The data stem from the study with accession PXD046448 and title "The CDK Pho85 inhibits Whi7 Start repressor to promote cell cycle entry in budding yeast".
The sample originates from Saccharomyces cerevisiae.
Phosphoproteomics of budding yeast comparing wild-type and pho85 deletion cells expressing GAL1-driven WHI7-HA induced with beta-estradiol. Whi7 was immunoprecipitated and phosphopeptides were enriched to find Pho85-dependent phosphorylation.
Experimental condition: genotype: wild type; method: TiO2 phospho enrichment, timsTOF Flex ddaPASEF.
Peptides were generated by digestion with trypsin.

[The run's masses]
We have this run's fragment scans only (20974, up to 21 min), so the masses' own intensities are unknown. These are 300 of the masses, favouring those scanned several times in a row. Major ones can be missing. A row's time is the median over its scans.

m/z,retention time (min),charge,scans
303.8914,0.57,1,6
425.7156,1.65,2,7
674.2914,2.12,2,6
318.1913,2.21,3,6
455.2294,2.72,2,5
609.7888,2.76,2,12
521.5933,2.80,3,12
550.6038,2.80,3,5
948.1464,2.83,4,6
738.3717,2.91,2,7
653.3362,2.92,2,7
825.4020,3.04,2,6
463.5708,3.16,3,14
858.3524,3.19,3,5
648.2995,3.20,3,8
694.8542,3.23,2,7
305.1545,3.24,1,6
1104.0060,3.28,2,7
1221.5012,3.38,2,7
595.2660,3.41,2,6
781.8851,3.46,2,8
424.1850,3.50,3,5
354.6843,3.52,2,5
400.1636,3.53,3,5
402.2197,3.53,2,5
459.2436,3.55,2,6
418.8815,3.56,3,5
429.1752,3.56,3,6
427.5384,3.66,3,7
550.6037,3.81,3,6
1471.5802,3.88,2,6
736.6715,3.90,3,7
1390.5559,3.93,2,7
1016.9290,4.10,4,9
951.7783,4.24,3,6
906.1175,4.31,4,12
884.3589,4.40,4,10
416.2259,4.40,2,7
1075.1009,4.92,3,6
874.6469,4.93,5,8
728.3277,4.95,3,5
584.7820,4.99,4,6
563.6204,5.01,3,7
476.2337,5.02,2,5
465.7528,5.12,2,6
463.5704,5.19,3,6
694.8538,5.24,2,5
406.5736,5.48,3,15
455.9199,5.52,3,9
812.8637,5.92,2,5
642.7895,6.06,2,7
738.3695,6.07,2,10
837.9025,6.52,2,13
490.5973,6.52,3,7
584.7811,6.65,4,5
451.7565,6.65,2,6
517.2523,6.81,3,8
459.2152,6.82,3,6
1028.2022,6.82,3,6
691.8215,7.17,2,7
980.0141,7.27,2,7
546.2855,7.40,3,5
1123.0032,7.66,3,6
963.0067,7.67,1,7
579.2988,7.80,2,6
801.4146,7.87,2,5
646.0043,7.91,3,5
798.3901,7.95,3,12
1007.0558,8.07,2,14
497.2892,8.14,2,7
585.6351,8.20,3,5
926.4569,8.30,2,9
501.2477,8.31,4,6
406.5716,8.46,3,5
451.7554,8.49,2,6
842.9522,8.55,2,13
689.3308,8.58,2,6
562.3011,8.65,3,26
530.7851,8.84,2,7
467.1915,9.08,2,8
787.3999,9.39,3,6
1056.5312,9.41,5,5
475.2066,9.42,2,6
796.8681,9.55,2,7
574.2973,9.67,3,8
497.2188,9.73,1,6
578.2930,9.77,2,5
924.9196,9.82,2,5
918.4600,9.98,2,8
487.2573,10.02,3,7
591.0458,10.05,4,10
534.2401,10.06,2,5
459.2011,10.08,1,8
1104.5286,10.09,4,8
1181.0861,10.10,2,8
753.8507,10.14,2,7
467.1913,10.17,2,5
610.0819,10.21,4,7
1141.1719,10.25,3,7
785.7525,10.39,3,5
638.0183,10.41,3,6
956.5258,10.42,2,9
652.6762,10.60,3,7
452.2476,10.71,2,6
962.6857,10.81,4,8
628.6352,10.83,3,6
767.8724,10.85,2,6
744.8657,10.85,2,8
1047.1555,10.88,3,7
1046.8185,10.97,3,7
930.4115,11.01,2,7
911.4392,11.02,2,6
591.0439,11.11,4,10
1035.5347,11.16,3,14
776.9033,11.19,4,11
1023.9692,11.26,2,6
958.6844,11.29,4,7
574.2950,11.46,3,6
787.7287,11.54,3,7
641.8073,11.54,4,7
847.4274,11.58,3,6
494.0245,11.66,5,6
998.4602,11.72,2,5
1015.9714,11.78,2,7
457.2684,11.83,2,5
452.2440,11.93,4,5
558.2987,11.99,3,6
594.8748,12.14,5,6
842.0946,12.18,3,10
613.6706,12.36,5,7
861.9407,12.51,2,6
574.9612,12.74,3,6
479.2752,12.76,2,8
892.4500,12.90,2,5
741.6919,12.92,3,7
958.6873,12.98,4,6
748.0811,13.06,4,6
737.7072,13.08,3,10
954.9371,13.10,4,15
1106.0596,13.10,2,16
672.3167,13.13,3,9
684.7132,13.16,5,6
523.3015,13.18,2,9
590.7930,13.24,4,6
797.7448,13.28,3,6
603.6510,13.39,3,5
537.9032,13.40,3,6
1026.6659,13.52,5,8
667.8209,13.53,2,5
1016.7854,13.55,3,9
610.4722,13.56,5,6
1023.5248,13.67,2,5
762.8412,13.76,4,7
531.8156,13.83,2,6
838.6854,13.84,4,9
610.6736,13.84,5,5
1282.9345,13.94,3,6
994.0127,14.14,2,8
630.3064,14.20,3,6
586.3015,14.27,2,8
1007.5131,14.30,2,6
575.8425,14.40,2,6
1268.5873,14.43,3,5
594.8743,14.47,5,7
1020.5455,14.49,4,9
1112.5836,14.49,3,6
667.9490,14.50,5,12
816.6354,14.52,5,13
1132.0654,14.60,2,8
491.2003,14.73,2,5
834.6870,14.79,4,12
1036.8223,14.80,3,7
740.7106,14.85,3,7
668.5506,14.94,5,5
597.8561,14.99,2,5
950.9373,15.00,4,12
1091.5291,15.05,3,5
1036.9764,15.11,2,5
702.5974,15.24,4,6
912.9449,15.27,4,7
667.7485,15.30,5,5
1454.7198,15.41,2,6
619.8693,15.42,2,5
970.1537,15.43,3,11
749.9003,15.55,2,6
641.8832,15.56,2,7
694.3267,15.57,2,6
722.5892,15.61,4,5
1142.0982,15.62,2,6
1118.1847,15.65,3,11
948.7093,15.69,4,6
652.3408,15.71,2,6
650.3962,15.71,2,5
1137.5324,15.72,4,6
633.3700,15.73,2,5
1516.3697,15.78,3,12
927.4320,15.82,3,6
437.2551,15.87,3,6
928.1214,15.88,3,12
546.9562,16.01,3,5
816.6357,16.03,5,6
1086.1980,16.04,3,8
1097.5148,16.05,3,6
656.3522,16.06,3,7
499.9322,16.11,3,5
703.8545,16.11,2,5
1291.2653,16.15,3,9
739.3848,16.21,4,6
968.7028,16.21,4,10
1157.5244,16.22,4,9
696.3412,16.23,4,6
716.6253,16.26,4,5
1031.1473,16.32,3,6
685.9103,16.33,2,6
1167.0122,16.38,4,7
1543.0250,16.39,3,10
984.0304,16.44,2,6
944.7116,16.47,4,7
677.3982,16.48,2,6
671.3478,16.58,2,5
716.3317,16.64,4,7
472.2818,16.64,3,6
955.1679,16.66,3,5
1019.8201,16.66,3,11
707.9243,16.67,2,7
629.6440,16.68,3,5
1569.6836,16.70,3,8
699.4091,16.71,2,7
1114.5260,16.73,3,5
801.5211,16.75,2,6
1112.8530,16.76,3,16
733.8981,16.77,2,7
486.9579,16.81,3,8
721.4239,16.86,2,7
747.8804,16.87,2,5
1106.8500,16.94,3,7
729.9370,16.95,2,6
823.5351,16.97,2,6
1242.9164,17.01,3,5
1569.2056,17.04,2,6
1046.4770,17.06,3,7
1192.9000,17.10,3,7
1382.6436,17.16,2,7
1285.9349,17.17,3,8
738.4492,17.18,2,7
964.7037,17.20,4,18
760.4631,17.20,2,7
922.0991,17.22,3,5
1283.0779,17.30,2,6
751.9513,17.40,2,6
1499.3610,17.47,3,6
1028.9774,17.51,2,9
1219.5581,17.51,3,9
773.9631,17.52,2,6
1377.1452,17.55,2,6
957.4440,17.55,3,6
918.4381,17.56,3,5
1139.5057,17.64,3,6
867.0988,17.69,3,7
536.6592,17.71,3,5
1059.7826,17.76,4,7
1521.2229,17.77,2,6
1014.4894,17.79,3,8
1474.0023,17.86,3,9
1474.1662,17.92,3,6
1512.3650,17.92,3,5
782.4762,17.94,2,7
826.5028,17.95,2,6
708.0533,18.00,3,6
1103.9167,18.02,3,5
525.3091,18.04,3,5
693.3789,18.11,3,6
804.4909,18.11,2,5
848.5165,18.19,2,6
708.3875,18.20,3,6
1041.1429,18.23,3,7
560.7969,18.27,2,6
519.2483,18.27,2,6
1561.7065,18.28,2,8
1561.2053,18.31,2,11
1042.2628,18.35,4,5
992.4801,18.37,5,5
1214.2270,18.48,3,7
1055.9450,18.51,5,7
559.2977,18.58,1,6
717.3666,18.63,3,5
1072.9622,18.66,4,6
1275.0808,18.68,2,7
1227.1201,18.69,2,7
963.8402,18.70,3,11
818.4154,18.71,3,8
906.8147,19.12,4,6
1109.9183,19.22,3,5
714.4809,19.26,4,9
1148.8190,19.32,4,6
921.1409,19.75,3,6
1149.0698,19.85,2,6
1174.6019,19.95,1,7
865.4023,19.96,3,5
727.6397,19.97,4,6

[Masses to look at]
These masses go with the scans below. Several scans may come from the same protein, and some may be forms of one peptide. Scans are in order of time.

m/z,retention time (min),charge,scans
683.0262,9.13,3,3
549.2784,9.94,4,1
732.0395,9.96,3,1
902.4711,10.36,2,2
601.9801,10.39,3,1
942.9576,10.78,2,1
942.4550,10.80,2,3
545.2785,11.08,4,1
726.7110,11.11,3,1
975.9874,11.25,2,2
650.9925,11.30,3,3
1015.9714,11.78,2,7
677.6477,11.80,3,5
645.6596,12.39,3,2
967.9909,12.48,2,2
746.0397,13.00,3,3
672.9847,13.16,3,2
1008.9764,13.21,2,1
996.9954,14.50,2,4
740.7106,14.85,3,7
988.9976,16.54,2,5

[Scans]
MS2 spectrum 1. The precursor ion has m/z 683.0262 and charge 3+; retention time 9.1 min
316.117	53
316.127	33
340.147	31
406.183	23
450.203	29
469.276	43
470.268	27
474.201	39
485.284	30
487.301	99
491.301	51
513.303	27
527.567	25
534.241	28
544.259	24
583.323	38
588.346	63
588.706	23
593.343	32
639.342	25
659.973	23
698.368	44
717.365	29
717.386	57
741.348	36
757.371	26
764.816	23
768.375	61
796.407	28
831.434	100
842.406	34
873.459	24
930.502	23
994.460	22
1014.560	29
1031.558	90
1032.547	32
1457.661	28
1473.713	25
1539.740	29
Candidates: {"FLKTPNWETVNETPKSR": "90%"}
Marked peaks: 831.434 y7; 487.301 y4; 1031.558 y9; 588.346 y5; 717.386 y6; 1539.740 y13-H2O; 470.268 y4-NH3; 930.502 y8

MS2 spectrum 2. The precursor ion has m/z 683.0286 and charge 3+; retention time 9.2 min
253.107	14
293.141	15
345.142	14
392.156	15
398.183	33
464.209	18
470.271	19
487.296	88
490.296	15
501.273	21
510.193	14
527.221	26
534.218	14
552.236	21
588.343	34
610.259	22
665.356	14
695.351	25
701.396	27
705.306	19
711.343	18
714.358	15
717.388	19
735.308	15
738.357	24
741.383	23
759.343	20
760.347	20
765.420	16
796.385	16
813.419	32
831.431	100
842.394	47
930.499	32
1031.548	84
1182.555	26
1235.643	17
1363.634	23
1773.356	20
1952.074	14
Same precursor as scan 1 and at about the same time. The peaks in common include that scan's y4, y5, y6, y7, y8 and y9.
Candidates: {"FLKTPNWETVNETPKSR": "99%"}
Marked peaks: 831.431 y7; 487.296 y4; 1031.548 y9; 588.343 y5; 398.183 internal PNW; 813.419 y7-H2O; 930.499 y8; 701.396 b6; 527.221 internal PNWE; 717.388 y6; 470.271 y4-NH3; 490.296 b4; 345.142 internal NET

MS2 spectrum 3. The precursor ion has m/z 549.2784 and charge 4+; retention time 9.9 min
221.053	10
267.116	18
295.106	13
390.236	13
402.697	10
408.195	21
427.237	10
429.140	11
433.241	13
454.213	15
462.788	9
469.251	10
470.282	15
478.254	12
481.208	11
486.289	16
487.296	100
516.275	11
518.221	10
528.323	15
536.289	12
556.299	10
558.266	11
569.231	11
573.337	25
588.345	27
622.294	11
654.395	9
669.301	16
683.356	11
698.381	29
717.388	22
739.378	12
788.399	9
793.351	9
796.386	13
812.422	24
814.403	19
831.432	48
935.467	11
Compared with scan 2, this peptide measures about 147.02 Da heavier. Recurring here: scan 2's y4, y5, y6 and y7.
Candidates: {"M(ox)FLKTPNWETVNETPKSR": "90%"}
Marked peaks: 487.296 y4; 831.432 y7; 588.345 y5; 573.337 b5-CH4SO; 717.388 y6; 408.195 b3; 814.403 y7-NH3; 267.116 a2; 295.106 b2; 536.289 b4; 516.275 y9++

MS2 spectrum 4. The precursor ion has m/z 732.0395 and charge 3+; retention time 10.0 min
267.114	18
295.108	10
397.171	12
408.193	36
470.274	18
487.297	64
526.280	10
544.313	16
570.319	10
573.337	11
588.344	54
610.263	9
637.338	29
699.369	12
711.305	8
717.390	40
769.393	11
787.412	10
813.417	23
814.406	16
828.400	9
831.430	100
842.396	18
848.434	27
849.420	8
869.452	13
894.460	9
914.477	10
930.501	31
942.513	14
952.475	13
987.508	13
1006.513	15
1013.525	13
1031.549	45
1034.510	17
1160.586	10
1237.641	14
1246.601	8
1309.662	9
The same neutral mass as scan 3, at another charge and at about the same time. The peaks in common include that scan's b2, b3, y4, y5, y6 and y7.
Candidates: {"M(ox)FLKTPNWETVNETPKSR": "99%"}
Marked peaks: 831.430 y7; 487.297 y4; 588.344 y5; 1031.549 y9; 717.390 y6; 408.193 b3; 930.501 y8; 637.338 b5; 848.434 b7; 813.417 y7-H2O; 267.114 a2; 470.274 y4-NH3; 1034.510 b8; 814.406 y7-NH3; 1006.513 a8; 1013.525 y9-H2O; 699.369 y6-H2O; 573.337 b5-CH4SO; 295.108 b2; 1160.586 y10; 1246.601 b10-H2O

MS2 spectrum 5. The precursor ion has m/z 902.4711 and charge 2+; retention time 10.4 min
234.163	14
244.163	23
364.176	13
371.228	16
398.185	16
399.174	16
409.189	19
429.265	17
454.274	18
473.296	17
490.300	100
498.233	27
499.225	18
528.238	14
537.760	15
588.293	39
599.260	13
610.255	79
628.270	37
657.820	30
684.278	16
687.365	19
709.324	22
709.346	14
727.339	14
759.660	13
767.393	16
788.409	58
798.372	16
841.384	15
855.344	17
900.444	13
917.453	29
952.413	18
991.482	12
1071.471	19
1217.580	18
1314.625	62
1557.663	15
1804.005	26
Relative to scan 2, this peptide measures about 243.14 Da lighter. The peaks in common include that scan's b4. Moved by the same mass: scan 2's y4 to 244.163 (y2 here), y7 to 588.293 (y5 here), y8 to 687.365 (y6 here), y9 to 788.409 (y7 here).
Candidates: {"FLKTPNWETVNETPK": "99%"}
Marked peaks: 490.300 b4; 1314.625 y11; 788.409 y7; 588.293 y5; 628.270 internal PNWET; 657.820 y11++; 917.453 y8; 244.163 y2; 687.365 y6; 1217.580 y10; 499.225 internal TPNW; 727.339 internal PNWETV; 900.444 y8-NH3

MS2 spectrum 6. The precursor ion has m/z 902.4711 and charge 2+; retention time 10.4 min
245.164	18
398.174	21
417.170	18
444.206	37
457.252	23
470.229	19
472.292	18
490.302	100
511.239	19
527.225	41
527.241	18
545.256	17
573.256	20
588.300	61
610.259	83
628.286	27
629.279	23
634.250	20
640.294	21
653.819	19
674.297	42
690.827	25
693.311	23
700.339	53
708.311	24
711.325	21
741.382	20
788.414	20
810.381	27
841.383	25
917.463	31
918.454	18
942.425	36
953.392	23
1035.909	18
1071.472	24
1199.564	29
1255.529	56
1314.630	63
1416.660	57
The same precursor as scan 5 and at about the same time. The peaks in common include scan 5's b4, y5, y7, y8 and y11.
Candidates: {"FLKTPNWETVNETPK": "90%"}
Marked peaks: 490.302 b4; 1314.630 y11; 588.300 y5; 527.225 internal PNWE; 444.206 internal ETVN; 917.463 y8; 1199.564 y10-H2O; 788.414 y7; 472.292 b4-H2O

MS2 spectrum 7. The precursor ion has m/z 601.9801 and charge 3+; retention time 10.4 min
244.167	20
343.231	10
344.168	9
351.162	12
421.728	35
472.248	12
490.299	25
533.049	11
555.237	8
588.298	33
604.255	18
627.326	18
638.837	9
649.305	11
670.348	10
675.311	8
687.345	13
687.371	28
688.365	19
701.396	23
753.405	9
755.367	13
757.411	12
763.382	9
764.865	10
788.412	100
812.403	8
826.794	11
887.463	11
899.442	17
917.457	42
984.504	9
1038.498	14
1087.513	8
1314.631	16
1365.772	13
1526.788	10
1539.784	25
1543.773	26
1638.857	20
Same neutral mass as scan 5, in a different charge state and at about the same time. Shared peaks include scan 5's b4, y2, y5, y6, y7, y8 and y11.
Candidates: {"FLKTPNWETVNETPK": "99%"}
Marked peaks: 788.412 y7; 917.457 y8; 588.298 y5; 687.371 y6; 1543.773 y13; 490.299 b4; 701.396 b6; 244.167 y2; 1638.857 y14-H2O; 899.442 y8-H2O; 1314.631 y11; 649.305 y11-NH3++; 887.463 b7; 343.231 internal LKT; 670.348 y6-NH3; 763.382 y13-H2O++

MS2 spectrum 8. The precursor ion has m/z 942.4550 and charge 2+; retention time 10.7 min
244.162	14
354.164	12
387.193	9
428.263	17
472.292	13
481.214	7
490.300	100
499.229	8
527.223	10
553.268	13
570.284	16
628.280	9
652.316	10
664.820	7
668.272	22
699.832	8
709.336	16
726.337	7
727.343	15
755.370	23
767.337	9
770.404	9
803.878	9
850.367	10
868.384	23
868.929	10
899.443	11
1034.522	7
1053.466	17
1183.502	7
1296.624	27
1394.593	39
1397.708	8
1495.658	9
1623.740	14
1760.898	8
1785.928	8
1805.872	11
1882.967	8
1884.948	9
Compared with scan 5, this peptide measures about 79.97 Da heavier. Shared peaks include scan 5's b4 and y2. Moved by the same mass: scan 5's y5 to 668.272, y6 to 767.337, y7 to 868.384, y11 to 1394.593.
Candidates: {"FLKTPNWETVNET(ph)PK": "99%"}
Marked peaks: 490.300 b4; 1394.593 y11; 1296.624 y11-H3PO4; 868.384 y7; 668.272 y5; 570.284 y5-H3PO4; 727.343 internal PNWETV; 244.162 y2; 1623.740 y13; 472.292 b4-H2O; 899.443 y8-H3PO4; 527.223 internal PNWE; 850.367 y7-H2O; 868.929 y14++; 1495.658 y12; 767.337 y6; 770.404 y7-H3PO4; 499.229 internal TPNW; 1183.502 y9

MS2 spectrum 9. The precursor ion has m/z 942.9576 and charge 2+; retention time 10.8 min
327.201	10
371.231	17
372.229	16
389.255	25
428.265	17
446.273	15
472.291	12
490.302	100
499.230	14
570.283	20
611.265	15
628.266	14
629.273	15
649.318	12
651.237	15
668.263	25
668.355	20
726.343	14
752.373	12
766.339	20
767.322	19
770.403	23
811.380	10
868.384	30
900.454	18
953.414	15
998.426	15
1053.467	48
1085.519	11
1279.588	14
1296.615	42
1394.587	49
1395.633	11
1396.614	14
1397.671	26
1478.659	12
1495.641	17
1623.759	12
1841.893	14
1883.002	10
Candidates: {"FLKTPNWETVNET(ph)PK at M+1": "99%"}
Marked peaks: 490.302 b4; 1394.587 y11; 1296.615 y11-H3PO4; 868.384 y7; 1397.671 y12-H3PO4; 668.263 y5; 389.255 b3; 770.403 y7-H3PO4; 570.283 y5-H3PO4; 767.322 y6; 1495.641 y12; 372.229 b3-NH3; 651.237 y5-NH3; 499.230 internal TPNW; 1623.759 y13; 472.291 b4-H2O; 1085.519 y9-H3PO4; 327.201 y3-H3PO4

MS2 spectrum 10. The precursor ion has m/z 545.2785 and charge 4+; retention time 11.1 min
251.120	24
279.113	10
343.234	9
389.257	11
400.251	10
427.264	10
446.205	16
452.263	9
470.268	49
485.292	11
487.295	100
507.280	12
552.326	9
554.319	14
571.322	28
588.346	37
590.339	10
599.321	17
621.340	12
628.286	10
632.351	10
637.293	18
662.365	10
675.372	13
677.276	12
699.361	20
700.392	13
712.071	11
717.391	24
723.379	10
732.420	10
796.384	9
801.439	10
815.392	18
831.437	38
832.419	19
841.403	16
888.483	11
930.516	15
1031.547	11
Compared with scan 3, this peptide measures about 16.00 Da lighter. Recurring here: that scan's y4, y5, y6 and y7. Moved by the same mass: that scan's b2 to 279.113.
Candidates: {"MFLKTPNWETVNETPKSR": "90%"}
Marked peaks: 487.295 y4; 470.268 y4-NH3; 831.437 y7; 588.346 y5; 571.322 y5-NH3; 717.391 y6; 251.120 a2; 930.516 y8; 700.392 b6-H2O; 507.280 y9-H2O++; 621.340 b5; 1031.547 y9; 389.257 internal FLK; 279.113 b2; 343.234 internal LKT

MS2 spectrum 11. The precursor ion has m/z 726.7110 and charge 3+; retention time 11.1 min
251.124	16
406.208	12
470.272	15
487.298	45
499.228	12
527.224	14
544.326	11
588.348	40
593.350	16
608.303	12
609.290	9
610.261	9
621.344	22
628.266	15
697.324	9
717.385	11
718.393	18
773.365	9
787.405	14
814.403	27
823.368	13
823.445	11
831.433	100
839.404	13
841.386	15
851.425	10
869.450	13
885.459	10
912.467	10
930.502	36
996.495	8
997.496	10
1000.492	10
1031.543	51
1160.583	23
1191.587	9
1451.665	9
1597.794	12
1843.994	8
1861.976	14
Same neutral mass as scan 10, in a different charge state and at about the same time. The peaks in common include that scan's b5, y4, y5, y6, y7, y8 and y9.
Candidates: {"MFLKTPNWETVNETPKSR": "99%"}
Marked peaks: 831.433 y7; 1031.543 y9; 487.298 y4; 588.348 y5; 930.502 y8; 814.403 y7-NH3; 1160.583 y10; 621.344 b5; 718.393 b6; 593.350 a5; 251.124 a2; 470.272 y4-NH3; 527.224 internal PNWE; 499.228 internal TPNW; 717.385 y6; 1000.492 b8-H2O; 885.459 y15-NH3++

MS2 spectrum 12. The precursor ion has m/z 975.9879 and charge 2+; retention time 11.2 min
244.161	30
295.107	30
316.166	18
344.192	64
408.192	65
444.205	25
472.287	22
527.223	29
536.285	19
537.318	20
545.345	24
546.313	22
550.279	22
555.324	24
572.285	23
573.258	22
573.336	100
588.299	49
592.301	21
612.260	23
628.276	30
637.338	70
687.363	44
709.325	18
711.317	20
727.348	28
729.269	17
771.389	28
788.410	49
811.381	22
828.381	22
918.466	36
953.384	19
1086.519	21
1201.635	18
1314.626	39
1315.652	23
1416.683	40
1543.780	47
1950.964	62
Relative to scan 3, this peptide measures about 243.12 Da lighter. The peaks in common include scan 3's b2, b3 and b4. Moved by the same mass: that scan's y7 to 588.299 (y5 here).
Candidates: {"M(ox)FLKTPNWETVNETPK": "99%"}
Marked peaks: 573.336 b5-CH4SO; 637.338 b5; 408.192 b3; 344.192 b3-CH4SO; 788.410 y7; 588.299 y5; 1543.780 y13; 687.363 y6; 1314.626 y11; 295.107 b2; 244.161 y2; 527.223 internal PNWE; 771.389 y7-NH3; 444.205 internal ETVN; 472.287 b4-CH4SO; 1086.519 y9-NH3; 536.285 b4

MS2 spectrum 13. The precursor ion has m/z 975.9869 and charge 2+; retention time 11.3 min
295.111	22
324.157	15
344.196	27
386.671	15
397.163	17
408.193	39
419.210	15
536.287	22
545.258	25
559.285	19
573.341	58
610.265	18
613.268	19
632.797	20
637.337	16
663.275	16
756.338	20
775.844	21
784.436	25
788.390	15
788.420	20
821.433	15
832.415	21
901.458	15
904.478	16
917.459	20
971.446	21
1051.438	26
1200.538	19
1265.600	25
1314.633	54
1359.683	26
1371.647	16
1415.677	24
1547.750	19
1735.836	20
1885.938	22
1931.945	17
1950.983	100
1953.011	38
Same precursor as scan 12 and at about the same time. Shared peaks include that scan's b2, b3, b4, b5, y7 and y11.
Candidates: {"M(ox)FLKTPNWETVNETPK": "90%"}
Marked peaks: 573.341 b5-CH4SO; 1314.633 y11; 408.193 b3; 344.196 b3-CH4SO; 784.436 b7-CH4SO; 1415.677 y12; 536.287 b4; 295.111 b2; 917.459 y8; 632.797 b10++; 788.420 y7; 1200.538 y10-NH3; 637.337 b5

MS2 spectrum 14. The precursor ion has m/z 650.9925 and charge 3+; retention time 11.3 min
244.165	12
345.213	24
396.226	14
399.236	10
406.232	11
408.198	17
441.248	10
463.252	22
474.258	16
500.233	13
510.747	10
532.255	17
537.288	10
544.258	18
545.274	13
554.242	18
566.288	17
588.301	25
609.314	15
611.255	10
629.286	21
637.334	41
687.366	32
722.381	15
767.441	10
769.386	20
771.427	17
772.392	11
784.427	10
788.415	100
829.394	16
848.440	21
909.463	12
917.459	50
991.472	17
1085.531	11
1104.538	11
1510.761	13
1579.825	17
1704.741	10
Same neutral mass as scan 13, at another charge and at about the same time. Recurring here: scan 13's b3, b5, y7 and y8.
Candidates: {"M(ox)FLKTPNWETVNETPK": "99%"}
Marked peaks: 788.415 y7; 917.459 y8; 637.334 b5; 687.366 y6; 588.301 y5; 345.213 y3; 848.440 b7; 408.198 b3; 474.258 y4; 244.165 y2; 1085.531 y9-H2O; 772.392 y13++; 441.248 internal KTPN

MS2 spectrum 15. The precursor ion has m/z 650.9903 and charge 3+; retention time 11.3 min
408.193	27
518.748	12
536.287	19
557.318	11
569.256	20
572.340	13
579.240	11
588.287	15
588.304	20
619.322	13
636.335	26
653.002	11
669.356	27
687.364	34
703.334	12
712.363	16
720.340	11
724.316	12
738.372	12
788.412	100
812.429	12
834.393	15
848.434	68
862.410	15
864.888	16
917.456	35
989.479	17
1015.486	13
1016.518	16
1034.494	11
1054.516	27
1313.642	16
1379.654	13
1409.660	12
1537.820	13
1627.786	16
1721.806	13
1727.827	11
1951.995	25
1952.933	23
The same precursor as scan 14 and at about the same time. Shared peaks include that scan's b3, b7, y5, y6, y7 and y8.
Candidates: {"M(ox)FLKTPNWETVNETPK": "90%"}
Marked peaks: 788.412 y7; 848.434 b7; 917.456 y8; 687.364 y6; 408.193 b3; 669.356 y6-H2O; 588.304 y5; 536.287 b4; 619.322 b5-H2O; 1034.494 b8

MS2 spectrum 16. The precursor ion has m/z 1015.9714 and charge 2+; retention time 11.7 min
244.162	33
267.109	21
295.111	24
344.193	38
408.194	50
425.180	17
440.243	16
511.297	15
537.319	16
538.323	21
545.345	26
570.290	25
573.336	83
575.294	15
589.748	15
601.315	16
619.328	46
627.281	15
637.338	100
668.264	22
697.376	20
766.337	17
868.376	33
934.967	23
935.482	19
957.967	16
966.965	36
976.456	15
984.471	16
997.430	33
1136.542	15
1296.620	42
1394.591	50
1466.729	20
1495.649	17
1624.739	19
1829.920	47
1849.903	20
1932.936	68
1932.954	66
Against scan 12, the neutral mass is about 79.97 Da heavier. Recurring here: that scan's b2, b3, b5 and y2. Moved by the same mass: that scan's y5 to 668.264, y7 to 868.376, y11 to 1394.591.
Candidates: {"M(ox)FLKTPNWETVNET(ph)PK": "99%"}
Marked peaks: 637.338 b5; 573.336 b5-CH4SO; 408.194 b3; 1394.591 y11; 619.328 b5-H2O; 1296.620 y11-H3PO4; 966.965 p-H3PO4++; 868.376 y7; 244.162 y2; 997.430 y8; 570.290 y5-H3PO4; 295.111 b2; 668.264 y5; 1495.649 y12; 425.180 y3

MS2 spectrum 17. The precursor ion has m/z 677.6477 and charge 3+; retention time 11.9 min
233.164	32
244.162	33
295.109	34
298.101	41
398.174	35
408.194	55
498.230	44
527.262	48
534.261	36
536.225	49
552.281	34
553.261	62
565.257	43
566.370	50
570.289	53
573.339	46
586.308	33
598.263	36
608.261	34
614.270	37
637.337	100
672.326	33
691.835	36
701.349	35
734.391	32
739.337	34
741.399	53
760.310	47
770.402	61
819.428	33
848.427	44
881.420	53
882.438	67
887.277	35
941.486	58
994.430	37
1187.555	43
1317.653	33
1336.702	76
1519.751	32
Same neutral mass as scan 16, at another charge and at about the same time. Shared peaks include scan 16's b2, b3, b5 and y2.
Candidates: {"M(ox)FLKTPNWETVNET(ph)PK": "95%"}
Marked peaks: 637.337 b5; 770.402 y7-H3PO4; 408.194 b3; 570.289 y5-H3PO4; 573.339 b5-CH4SO; 848.427 b7; 295.109 b2; 244.162 y2; 734.391 b6

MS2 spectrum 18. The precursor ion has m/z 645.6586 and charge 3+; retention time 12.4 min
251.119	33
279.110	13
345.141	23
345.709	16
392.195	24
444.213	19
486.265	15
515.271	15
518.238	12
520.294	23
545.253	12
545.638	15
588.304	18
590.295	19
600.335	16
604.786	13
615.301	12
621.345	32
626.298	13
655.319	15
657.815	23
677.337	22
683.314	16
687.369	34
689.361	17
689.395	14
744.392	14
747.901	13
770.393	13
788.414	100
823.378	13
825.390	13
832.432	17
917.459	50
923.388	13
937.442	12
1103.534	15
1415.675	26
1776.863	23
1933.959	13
Against scan 15, the neutral mass is about 16.00 Da lighter. Shared peaks include that scan's y5, y6, y7 and y8. Moved by the same mass: that scan's b3 to 392.195, b4 to 520.294, b7 to 832.432.
Candidates: {"MFLKTPNWETVNETPK": "99%"}
Marked peaks: 788.414 y7; 917.459 y8; 687.369 y6; 251.119 a2; 621.345 b5; 1415.675 y12; 392.195 b3; 520.294 b4; 657.815 y11++; 345.141 internal NET; 588.304 y5; 832.432 b7; 1103.534 y9; 770.393 y7-H2O

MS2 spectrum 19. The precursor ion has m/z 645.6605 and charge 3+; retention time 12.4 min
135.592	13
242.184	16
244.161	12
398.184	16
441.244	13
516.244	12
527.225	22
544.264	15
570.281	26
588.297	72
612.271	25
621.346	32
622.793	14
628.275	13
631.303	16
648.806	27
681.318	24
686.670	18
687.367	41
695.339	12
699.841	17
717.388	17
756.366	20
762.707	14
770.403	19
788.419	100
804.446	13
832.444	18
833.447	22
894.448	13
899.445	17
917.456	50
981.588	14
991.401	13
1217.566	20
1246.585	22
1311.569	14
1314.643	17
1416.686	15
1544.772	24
Same precursor as scan 18 and at about the same time. The peaks in common include that scan's b5, b7, y5, y6, y7 and y8.
Candidates: {"MFLKTPNWETVNETPK": "99%"}
Marked peaks: 788.419 y7; 588.297 y5; 917.456 y8; 687.367 y6; 621.346 b5; 648.806 y11-H2O++; 570.281 y5-H2O; 527.225 internal PNWE; 1217.566 y10; 770.403 y7-H2O; 832.444 b7; 699.841 y12-NH3++; 899.445 y8-H2O; 1314.643 y11; 242.184 internal LK; 398.184 internal PNW; 441.244 internal KTPN; 804.446 a7; 628.275 internal PNWET; 516.244 internal WETV; 244.161 y2

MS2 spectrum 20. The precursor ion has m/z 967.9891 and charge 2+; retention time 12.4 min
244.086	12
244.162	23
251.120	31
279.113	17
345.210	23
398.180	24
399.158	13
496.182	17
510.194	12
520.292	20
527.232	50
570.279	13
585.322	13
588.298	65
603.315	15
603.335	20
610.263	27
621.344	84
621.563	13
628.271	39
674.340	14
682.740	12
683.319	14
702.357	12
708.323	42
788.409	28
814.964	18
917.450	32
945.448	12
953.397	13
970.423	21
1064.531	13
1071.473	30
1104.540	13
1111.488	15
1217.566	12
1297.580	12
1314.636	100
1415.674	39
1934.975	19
The same neutral mass as scan 19, at another charge and at about the same time. Shared peaks include that scan's b5, y2, y5, y7, y8, y10 and y11.
Candidates: {"MFLKTPNWETVNETPK": "99%"}
Marked peaks: 1314.636 y11; 621.344 b5; 588.298 y5; 1415.674 y12; 628.271 internal PNWET; 917.450 y8; 251.120 a2; 788.409 y7; 398.180 internal PNW; 244.162 y2; 345.210 y3; 603.335 b5-H2O; 520.292 b4; 279.113 b2; 674.340 b11++; 570.279 y5-H2O; 1217.566 y10; 1297.580 y11-NH3

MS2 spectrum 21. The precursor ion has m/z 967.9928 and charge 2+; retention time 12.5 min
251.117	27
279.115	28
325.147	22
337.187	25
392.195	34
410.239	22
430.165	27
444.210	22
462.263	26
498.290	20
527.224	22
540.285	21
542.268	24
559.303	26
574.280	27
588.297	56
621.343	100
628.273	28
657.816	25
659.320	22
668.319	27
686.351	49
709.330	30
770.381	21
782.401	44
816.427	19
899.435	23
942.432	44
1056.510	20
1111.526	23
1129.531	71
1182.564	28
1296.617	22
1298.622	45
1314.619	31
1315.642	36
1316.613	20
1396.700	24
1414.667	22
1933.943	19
Same precursor as scan 20 and at about the same time. Shared peaks include that scan's b2, b5, y5 and y11.
Candidates: {"MFLKTPNWETVNETPK": "90%"}
Marked peaks: 621.343 b5; 1129.531 b9-H2O; 588.297 y5; 392.195 b3; 1314.619 y11; 279.115 b2; 628.273 internal PNWET; 251.117 a2; 574.280 b9++; 657.816 y11++; 899.435 y8-H2O; 1296.617 y11-H2O; 527.224 internal PNWE

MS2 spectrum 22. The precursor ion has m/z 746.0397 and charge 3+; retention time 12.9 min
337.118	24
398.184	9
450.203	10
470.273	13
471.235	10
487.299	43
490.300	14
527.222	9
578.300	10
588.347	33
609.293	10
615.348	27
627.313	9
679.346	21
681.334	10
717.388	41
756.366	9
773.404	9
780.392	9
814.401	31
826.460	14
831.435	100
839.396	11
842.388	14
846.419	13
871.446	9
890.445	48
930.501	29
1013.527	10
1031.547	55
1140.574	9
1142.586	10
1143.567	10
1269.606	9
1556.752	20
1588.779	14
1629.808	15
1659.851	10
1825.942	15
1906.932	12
Relative to scan 4, this peptide measures about 42.00 Da heavier. Shared peaks include that scan's y4, y5, y6, y7, y8 and y9. Moved by the same mass: that scan's b2 to 337.118, b3 to 450.203, b5 to 679.346, b7 to 890.445.
Candidates: {"(ac)-M(ox)FLKTPNWETVNETPKSR": "99%"}
Marked peaks: 831.435 y7; 1031.547 y9; 890.445 b7; 487.299 y4; 717.388 y6; 588.347 y5; 814.401 y7-NH3; 930.501 y8; 615.348 b5-CH4SO; 337.118 b2; 679.346 b5; 490.300 internal FLKT; 470.273 y4-NH3; 1143.567 y10-NH3; 450.203 b3; 578.300 b4; 1142.586 y10-H2O; 527.222 internal PNWE; 398.184 internal PNW

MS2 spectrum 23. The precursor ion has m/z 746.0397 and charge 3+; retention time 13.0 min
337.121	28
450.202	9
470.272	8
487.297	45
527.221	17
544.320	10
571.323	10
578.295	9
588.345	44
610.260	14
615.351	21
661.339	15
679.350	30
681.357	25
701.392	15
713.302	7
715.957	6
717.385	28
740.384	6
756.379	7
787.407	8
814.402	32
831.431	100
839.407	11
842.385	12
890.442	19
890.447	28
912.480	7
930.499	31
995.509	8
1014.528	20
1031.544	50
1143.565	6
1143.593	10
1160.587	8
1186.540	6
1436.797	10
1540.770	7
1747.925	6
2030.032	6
Same precursor as scan 22 and at about the same time. Recurring here: scan 22's b5, b7, y4, y5, y6, y7, y8 and y9.
Candidates: {"(ac)-M(ox)FLKTPNWETVNETPKSR": "99%"}
Marked peaks: 831.431 y7; 1031.544 y9; 487.297 y4; 588.345 y5; 814.402 y7-NH3; 930.499 y8; 679.350 b5; 717.385 y6; 337.121 b2; 615.351 b5-CH4SO; 1014.528 y9-NH3; 890.442 b7; 527.221 internal PNWE; 661.339 b5-H2O; 571.323 y5-NH3; 578.295 b4; 450.202 b3; 470.272 y4-NH3; 1160.587 y10; 912.480 y8-H2O; 2030.032 y17-NH3; 1143.565 y10-NH3

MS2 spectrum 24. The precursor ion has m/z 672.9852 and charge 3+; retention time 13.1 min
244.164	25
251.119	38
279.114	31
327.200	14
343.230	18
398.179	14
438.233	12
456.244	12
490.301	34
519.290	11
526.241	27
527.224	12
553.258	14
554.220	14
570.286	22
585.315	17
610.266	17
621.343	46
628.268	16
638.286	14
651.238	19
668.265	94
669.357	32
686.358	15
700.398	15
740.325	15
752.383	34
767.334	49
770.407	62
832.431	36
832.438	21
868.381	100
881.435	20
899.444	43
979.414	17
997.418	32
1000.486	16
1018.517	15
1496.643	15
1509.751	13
Candidates: {"MFLKTPNWETVNET(ph)PK at M+2": "99%"}
Marked peaks: 868.381 y7; 668.265 y5; 770.407 y7-H3PO4; 767.334 y6; 621.343 b5; 899.444 y8-H3PO4; 251.119 a2; 490.301 internal FLKT; 669.357 y6-H3PO4; 997.418 y8; 279.114 b2; 244.164 y2; 570.286 y5-H3PO4; 832.438 b7; 651.238 y5-NH3; 979.414 y8-H2O; 628.268 internal PNWET; 1018.517 b8; 327.200 y3-H3PO4; 554.220 y4; 398.179 internal PNW; 456.244 y4-H3PO4; 527.224 internal PNWE

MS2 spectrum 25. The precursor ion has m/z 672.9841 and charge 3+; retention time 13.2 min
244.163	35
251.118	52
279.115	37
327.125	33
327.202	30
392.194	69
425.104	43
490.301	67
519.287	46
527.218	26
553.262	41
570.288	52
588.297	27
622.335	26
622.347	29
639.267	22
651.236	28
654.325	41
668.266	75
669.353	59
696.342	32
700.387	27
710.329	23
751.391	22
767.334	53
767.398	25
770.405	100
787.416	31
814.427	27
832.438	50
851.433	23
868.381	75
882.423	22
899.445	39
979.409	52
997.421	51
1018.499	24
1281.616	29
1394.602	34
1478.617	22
Candidates: {"MFLKTPNWETVNET(ph)PK at M+2": "99%"}
Marked peaks: 770.405 y7-H3PO4; 868.381 y7; 668.266 y5; 392.194 b3; 490.301 internal FLKT; 669.353 y6-H3PO4; 767.334 y6; 570.288 y5-H3PO4; 979.409 y8-H2O; 251.118 a2; 997.421 y8; 832.438 b7; 425.104 internal NET(ph); 899.445 y8-H3PO4; 279.115 b2; 244.163 y2; 1394.602 y11; 327.202 y3-H3PO4; 651.236 y5-NH3; 814.427 b7-H2O; 700.387 b6-H2O; 1018.499 b8; 1478.617 y12-NH3

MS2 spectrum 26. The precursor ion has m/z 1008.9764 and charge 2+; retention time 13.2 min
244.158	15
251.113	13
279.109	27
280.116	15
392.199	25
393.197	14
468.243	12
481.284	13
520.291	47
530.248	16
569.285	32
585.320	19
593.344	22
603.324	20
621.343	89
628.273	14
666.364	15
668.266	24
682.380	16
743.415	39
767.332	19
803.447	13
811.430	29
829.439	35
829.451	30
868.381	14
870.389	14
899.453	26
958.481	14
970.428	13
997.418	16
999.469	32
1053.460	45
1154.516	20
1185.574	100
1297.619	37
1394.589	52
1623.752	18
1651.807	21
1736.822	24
Candidates: {"MFLKTPNWETVNET(ph)PK at M+2": "98%"}
Marked peaks: 621.343 b5; 1394.589 y11; 520.291 b4; 999.469 p-NH3++; 899.453 y8-H3PO4; 392.199 b3; 668.266 y5; 1736.822 y14; 593.344 a5; 603.324 b5-H2O; 767.332 y6; 1623.752 y13; 997.418 y8; 868.381 y7; 628.273 internal PNWET

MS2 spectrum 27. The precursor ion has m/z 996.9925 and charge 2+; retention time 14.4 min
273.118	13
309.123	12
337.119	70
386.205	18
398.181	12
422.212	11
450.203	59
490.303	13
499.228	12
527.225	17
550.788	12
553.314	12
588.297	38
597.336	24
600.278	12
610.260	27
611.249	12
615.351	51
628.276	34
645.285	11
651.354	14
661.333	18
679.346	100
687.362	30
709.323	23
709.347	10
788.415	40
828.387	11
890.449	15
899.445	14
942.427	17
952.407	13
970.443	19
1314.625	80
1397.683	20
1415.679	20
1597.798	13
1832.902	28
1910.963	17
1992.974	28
Compared with scan 12, the neutral mass is about 42.01 Da heavier. Shared peaks include that scan's y5, y6, y7 and y11. Shifted by that mass: scan 12's b2 to 337.119, b3 to 450.203, b5 to 679.346.
Candidates: {"(ac)-M(ox)FLKTPNWETVNETPK": "99%"}
Marked peaks: 679.346 b5; 1314.625 y11; 337.119 b2; 450.203 b3; 615.351 b5-CH4SO; 788.415 y7; 588.297 y5; 687.362 y6; 1992.974 p; 1415.679 y12; 1397.683 y12-H2O; 386.205 b3-CH4SO; 661.333 b5-H2O; 527.225 internal PNWE; 890.449 b7; 651.354 a5; 899.445 y8-H2O; 490.303 internal FLKT; 398.181 internal PNW; 309.123 a2; 600.278 y10-H2O++; 499.228 internal TPNW; 422.212 a3; 645.285 b10-NH3++

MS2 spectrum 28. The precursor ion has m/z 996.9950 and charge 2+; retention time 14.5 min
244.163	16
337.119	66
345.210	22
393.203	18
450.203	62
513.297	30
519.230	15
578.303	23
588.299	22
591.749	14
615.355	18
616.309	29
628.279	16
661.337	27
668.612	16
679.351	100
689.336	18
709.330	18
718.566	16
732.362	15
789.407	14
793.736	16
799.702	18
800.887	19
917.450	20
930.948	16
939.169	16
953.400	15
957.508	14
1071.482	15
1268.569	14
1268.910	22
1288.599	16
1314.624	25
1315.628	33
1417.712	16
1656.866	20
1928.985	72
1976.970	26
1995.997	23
The same precursor as scan 27 and at about the same time. Shared peaks include scan 27's b2, b3, b5, y5 and y11.
Candidates: {"(ac)-M(ox)FLKTPNWETVNETPK": "99%"}
Marked peaks: 679.351 b5; 337.119 b2; 450.203 b3; 1315.628 y11 M+1; 661.337 b5-H2O; 1314.624 y11; 578.303 b4; 588.299 y5; 345.210 y3; 917.450 y8; 1656.866 y14; 244.163 y2; 1288.599 b10-H2O

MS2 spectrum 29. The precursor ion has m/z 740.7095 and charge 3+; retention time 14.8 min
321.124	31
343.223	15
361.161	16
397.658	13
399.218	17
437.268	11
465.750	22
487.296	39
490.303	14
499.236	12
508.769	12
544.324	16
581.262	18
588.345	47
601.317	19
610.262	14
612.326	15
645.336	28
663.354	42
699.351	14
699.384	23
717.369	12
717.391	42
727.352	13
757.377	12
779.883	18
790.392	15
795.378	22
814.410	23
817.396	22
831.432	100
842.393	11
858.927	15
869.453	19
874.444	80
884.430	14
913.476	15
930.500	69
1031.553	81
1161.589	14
Against scan 22, this peptide measures about 15.99 Da lighter. Recurring here: scan 22's y4, y5, y6, y7, y8 and y9. Moved by the same mass: scan 22's b2 to 321.124, b5 to 663.354, b7 to 874.444.
Candidates: {"(ac)-MFLKTPNWETVNETPKSR": "99%"}
Marked peaks: 831.432 y7; 1031.553 y9; 874.444 b7; 930.500 y8; 588.345 y5; 717.391 y6; 663.354 b5; 487.296 y4; 321.124 b2; 645.336 b5-H2O; 814.410 y7-NH3; 699.384 y6-H2O; 465.750 y8++; 913.476 y8-NH3; 490.303 internal FLKT

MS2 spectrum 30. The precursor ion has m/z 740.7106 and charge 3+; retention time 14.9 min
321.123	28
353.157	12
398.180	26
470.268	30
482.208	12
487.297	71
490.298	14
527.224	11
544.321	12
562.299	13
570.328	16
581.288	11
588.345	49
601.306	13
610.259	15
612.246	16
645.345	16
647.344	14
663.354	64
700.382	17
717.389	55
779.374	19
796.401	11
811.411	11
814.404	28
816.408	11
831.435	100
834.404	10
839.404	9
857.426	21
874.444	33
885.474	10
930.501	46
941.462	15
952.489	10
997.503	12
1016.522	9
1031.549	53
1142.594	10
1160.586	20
Same precursor as scan 29 and at about the same time. Shared peaks include scan 29's b5, b7, y4, y5, y6, y7, y8 and y9.
Candidates: {"(ac)-MFLKTPNWETVNETPKSR": "99%"}
Marked peaks: 831.435 y7; 487.297 y4; 663.354 b5; 717.389 y6; 1031.549 y9; 588.345 y5; 930.501 y8; 874.444 b7; 470.268 y4-NH3; 321.123 b2; 814.404 y7-NH3; 398.180 internal PNW; 857.426 b7-NH3; 1160.586 y10; 779.374 y13++; 570.328 y5-H2O; 645.345 b5-H2O; 490.298 internal FLKT; 562.299 b4; 527.224 internal PNWE; 1142.594 y10-H2O

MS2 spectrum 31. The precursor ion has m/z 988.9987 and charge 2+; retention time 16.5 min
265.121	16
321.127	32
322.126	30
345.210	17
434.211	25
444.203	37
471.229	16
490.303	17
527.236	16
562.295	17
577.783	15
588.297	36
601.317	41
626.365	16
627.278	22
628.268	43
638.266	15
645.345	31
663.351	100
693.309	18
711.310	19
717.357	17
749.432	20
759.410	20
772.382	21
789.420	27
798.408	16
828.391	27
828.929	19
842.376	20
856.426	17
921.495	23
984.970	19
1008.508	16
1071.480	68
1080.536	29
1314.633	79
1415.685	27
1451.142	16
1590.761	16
Against scan 27, the neutral mass is about 15.99 Da lighter. Recurring here: that scan's y5, y11 and y12. Shifted by that mass: scan 27's b2 to 321.127, b3 to 434.211, b5 to 663.351.
Candidates: {"(ac)-MFLKTPNWETVNETPK": "90%"}
Marked peaks: 663.351 b5; 1314.633 y11; 628.268 internal PNWET; 588.297 y5; 321.127 b2; 645.345 b5-H2O; 1415.685 y12; 434.211 b3; 772.382 y13++; 828.929 y14++; 345.210 y3; 490.303 internal FLKT; 856.426 b7-H2O; 562.295 b4

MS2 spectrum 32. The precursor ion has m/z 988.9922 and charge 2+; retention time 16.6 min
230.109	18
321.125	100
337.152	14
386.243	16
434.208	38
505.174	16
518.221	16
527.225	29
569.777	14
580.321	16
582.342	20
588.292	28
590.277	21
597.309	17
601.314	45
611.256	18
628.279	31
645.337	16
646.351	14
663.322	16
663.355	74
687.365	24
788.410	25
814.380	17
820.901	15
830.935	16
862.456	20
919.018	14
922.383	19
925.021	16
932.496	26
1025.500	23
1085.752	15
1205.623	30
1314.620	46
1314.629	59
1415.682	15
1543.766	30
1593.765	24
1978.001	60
Same precursor as scan 31 and at about the same time. Recurring here: that scan's b2, b3, b5, y5, y11 and y12.
Candidates: {"(ac)-MFLKTPNWETVNETPK": "90%"}
Marked peaks: 321.125 b2; 663.355 b5; 1314.629 y11; 434.208 b3; 1543.766 y13; 527.225 internal PNWE; 588.292 y5; 788.410 y7; 687.365 y6; 645.337 b5-H2O; 1415.682 y12

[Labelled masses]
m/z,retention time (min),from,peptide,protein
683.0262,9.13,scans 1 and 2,FLKTPNWETVNETPKSR,SRL3
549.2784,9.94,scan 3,M(ox)FLKTPNWETVNETPKSR,SRL3
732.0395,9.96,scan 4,M(ox)FLKTPNWETVNETPKSR,SRL3
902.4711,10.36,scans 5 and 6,FLKTPNWETVNETPK,SRL3
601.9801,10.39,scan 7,FLKTPNWETVNETPK,SRL3
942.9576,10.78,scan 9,FLKTPNWETVNET(ph)PK at M+1,SRL3
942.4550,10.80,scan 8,FLKTPNWETVNET(ph)PK,SRL3
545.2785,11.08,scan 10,MFLKTPNWETVNETPKSR,SRL3
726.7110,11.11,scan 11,MFLKTPNWETVNETPKSR,SRL3
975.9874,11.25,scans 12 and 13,M(ox)FLKTPNWETVNETPK,SRL3
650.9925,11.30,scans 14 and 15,M(ox)FLKTPNWETVNETPK,SRL3
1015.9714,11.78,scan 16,M(ox)FLKTPNWETVNET(ph)PK,SRL3
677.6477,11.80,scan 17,M(ox)FLKTPNWETVNET(ph)PK,SRL3
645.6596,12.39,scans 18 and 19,MFLKTPNWETVNETPK,SRL3
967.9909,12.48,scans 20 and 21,MFLKTPNWETVNETPK,SRL3
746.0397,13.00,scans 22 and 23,(ac)-M(ox)FLKTPNWETVNETPKSR,SRL3
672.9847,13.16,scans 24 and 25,MFLKTPNWETVNET(ph)PK at M+2,SRL3
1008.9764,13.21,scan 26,MFLKTPNWETVNET(ph)PK at M+2,SRL3
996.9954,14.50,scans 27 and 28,(ac)-M(ox)FLKTPNWETVNETPK,SRL3
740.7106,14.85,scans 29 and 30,(ac)-MFLKTPNWETVNETPKSR,SRL3
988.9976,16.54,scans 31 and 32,(ac)-MFLKTPNWETVNETPK,SRL3

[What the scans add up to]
- Scans 1, 2, 3, 4, 5, 6, 7, 8, 9, 10, 11, 12, 13, 14, 15, 16, 17, 18, 19, 20, 21, 22, 23, 24, 25, 26, 27, 28, 29, 30, 31 and 32: 4 peptides of Protein SRL3 (SRL3, P36167). These scans cover residues 1-18 of its 246 residues.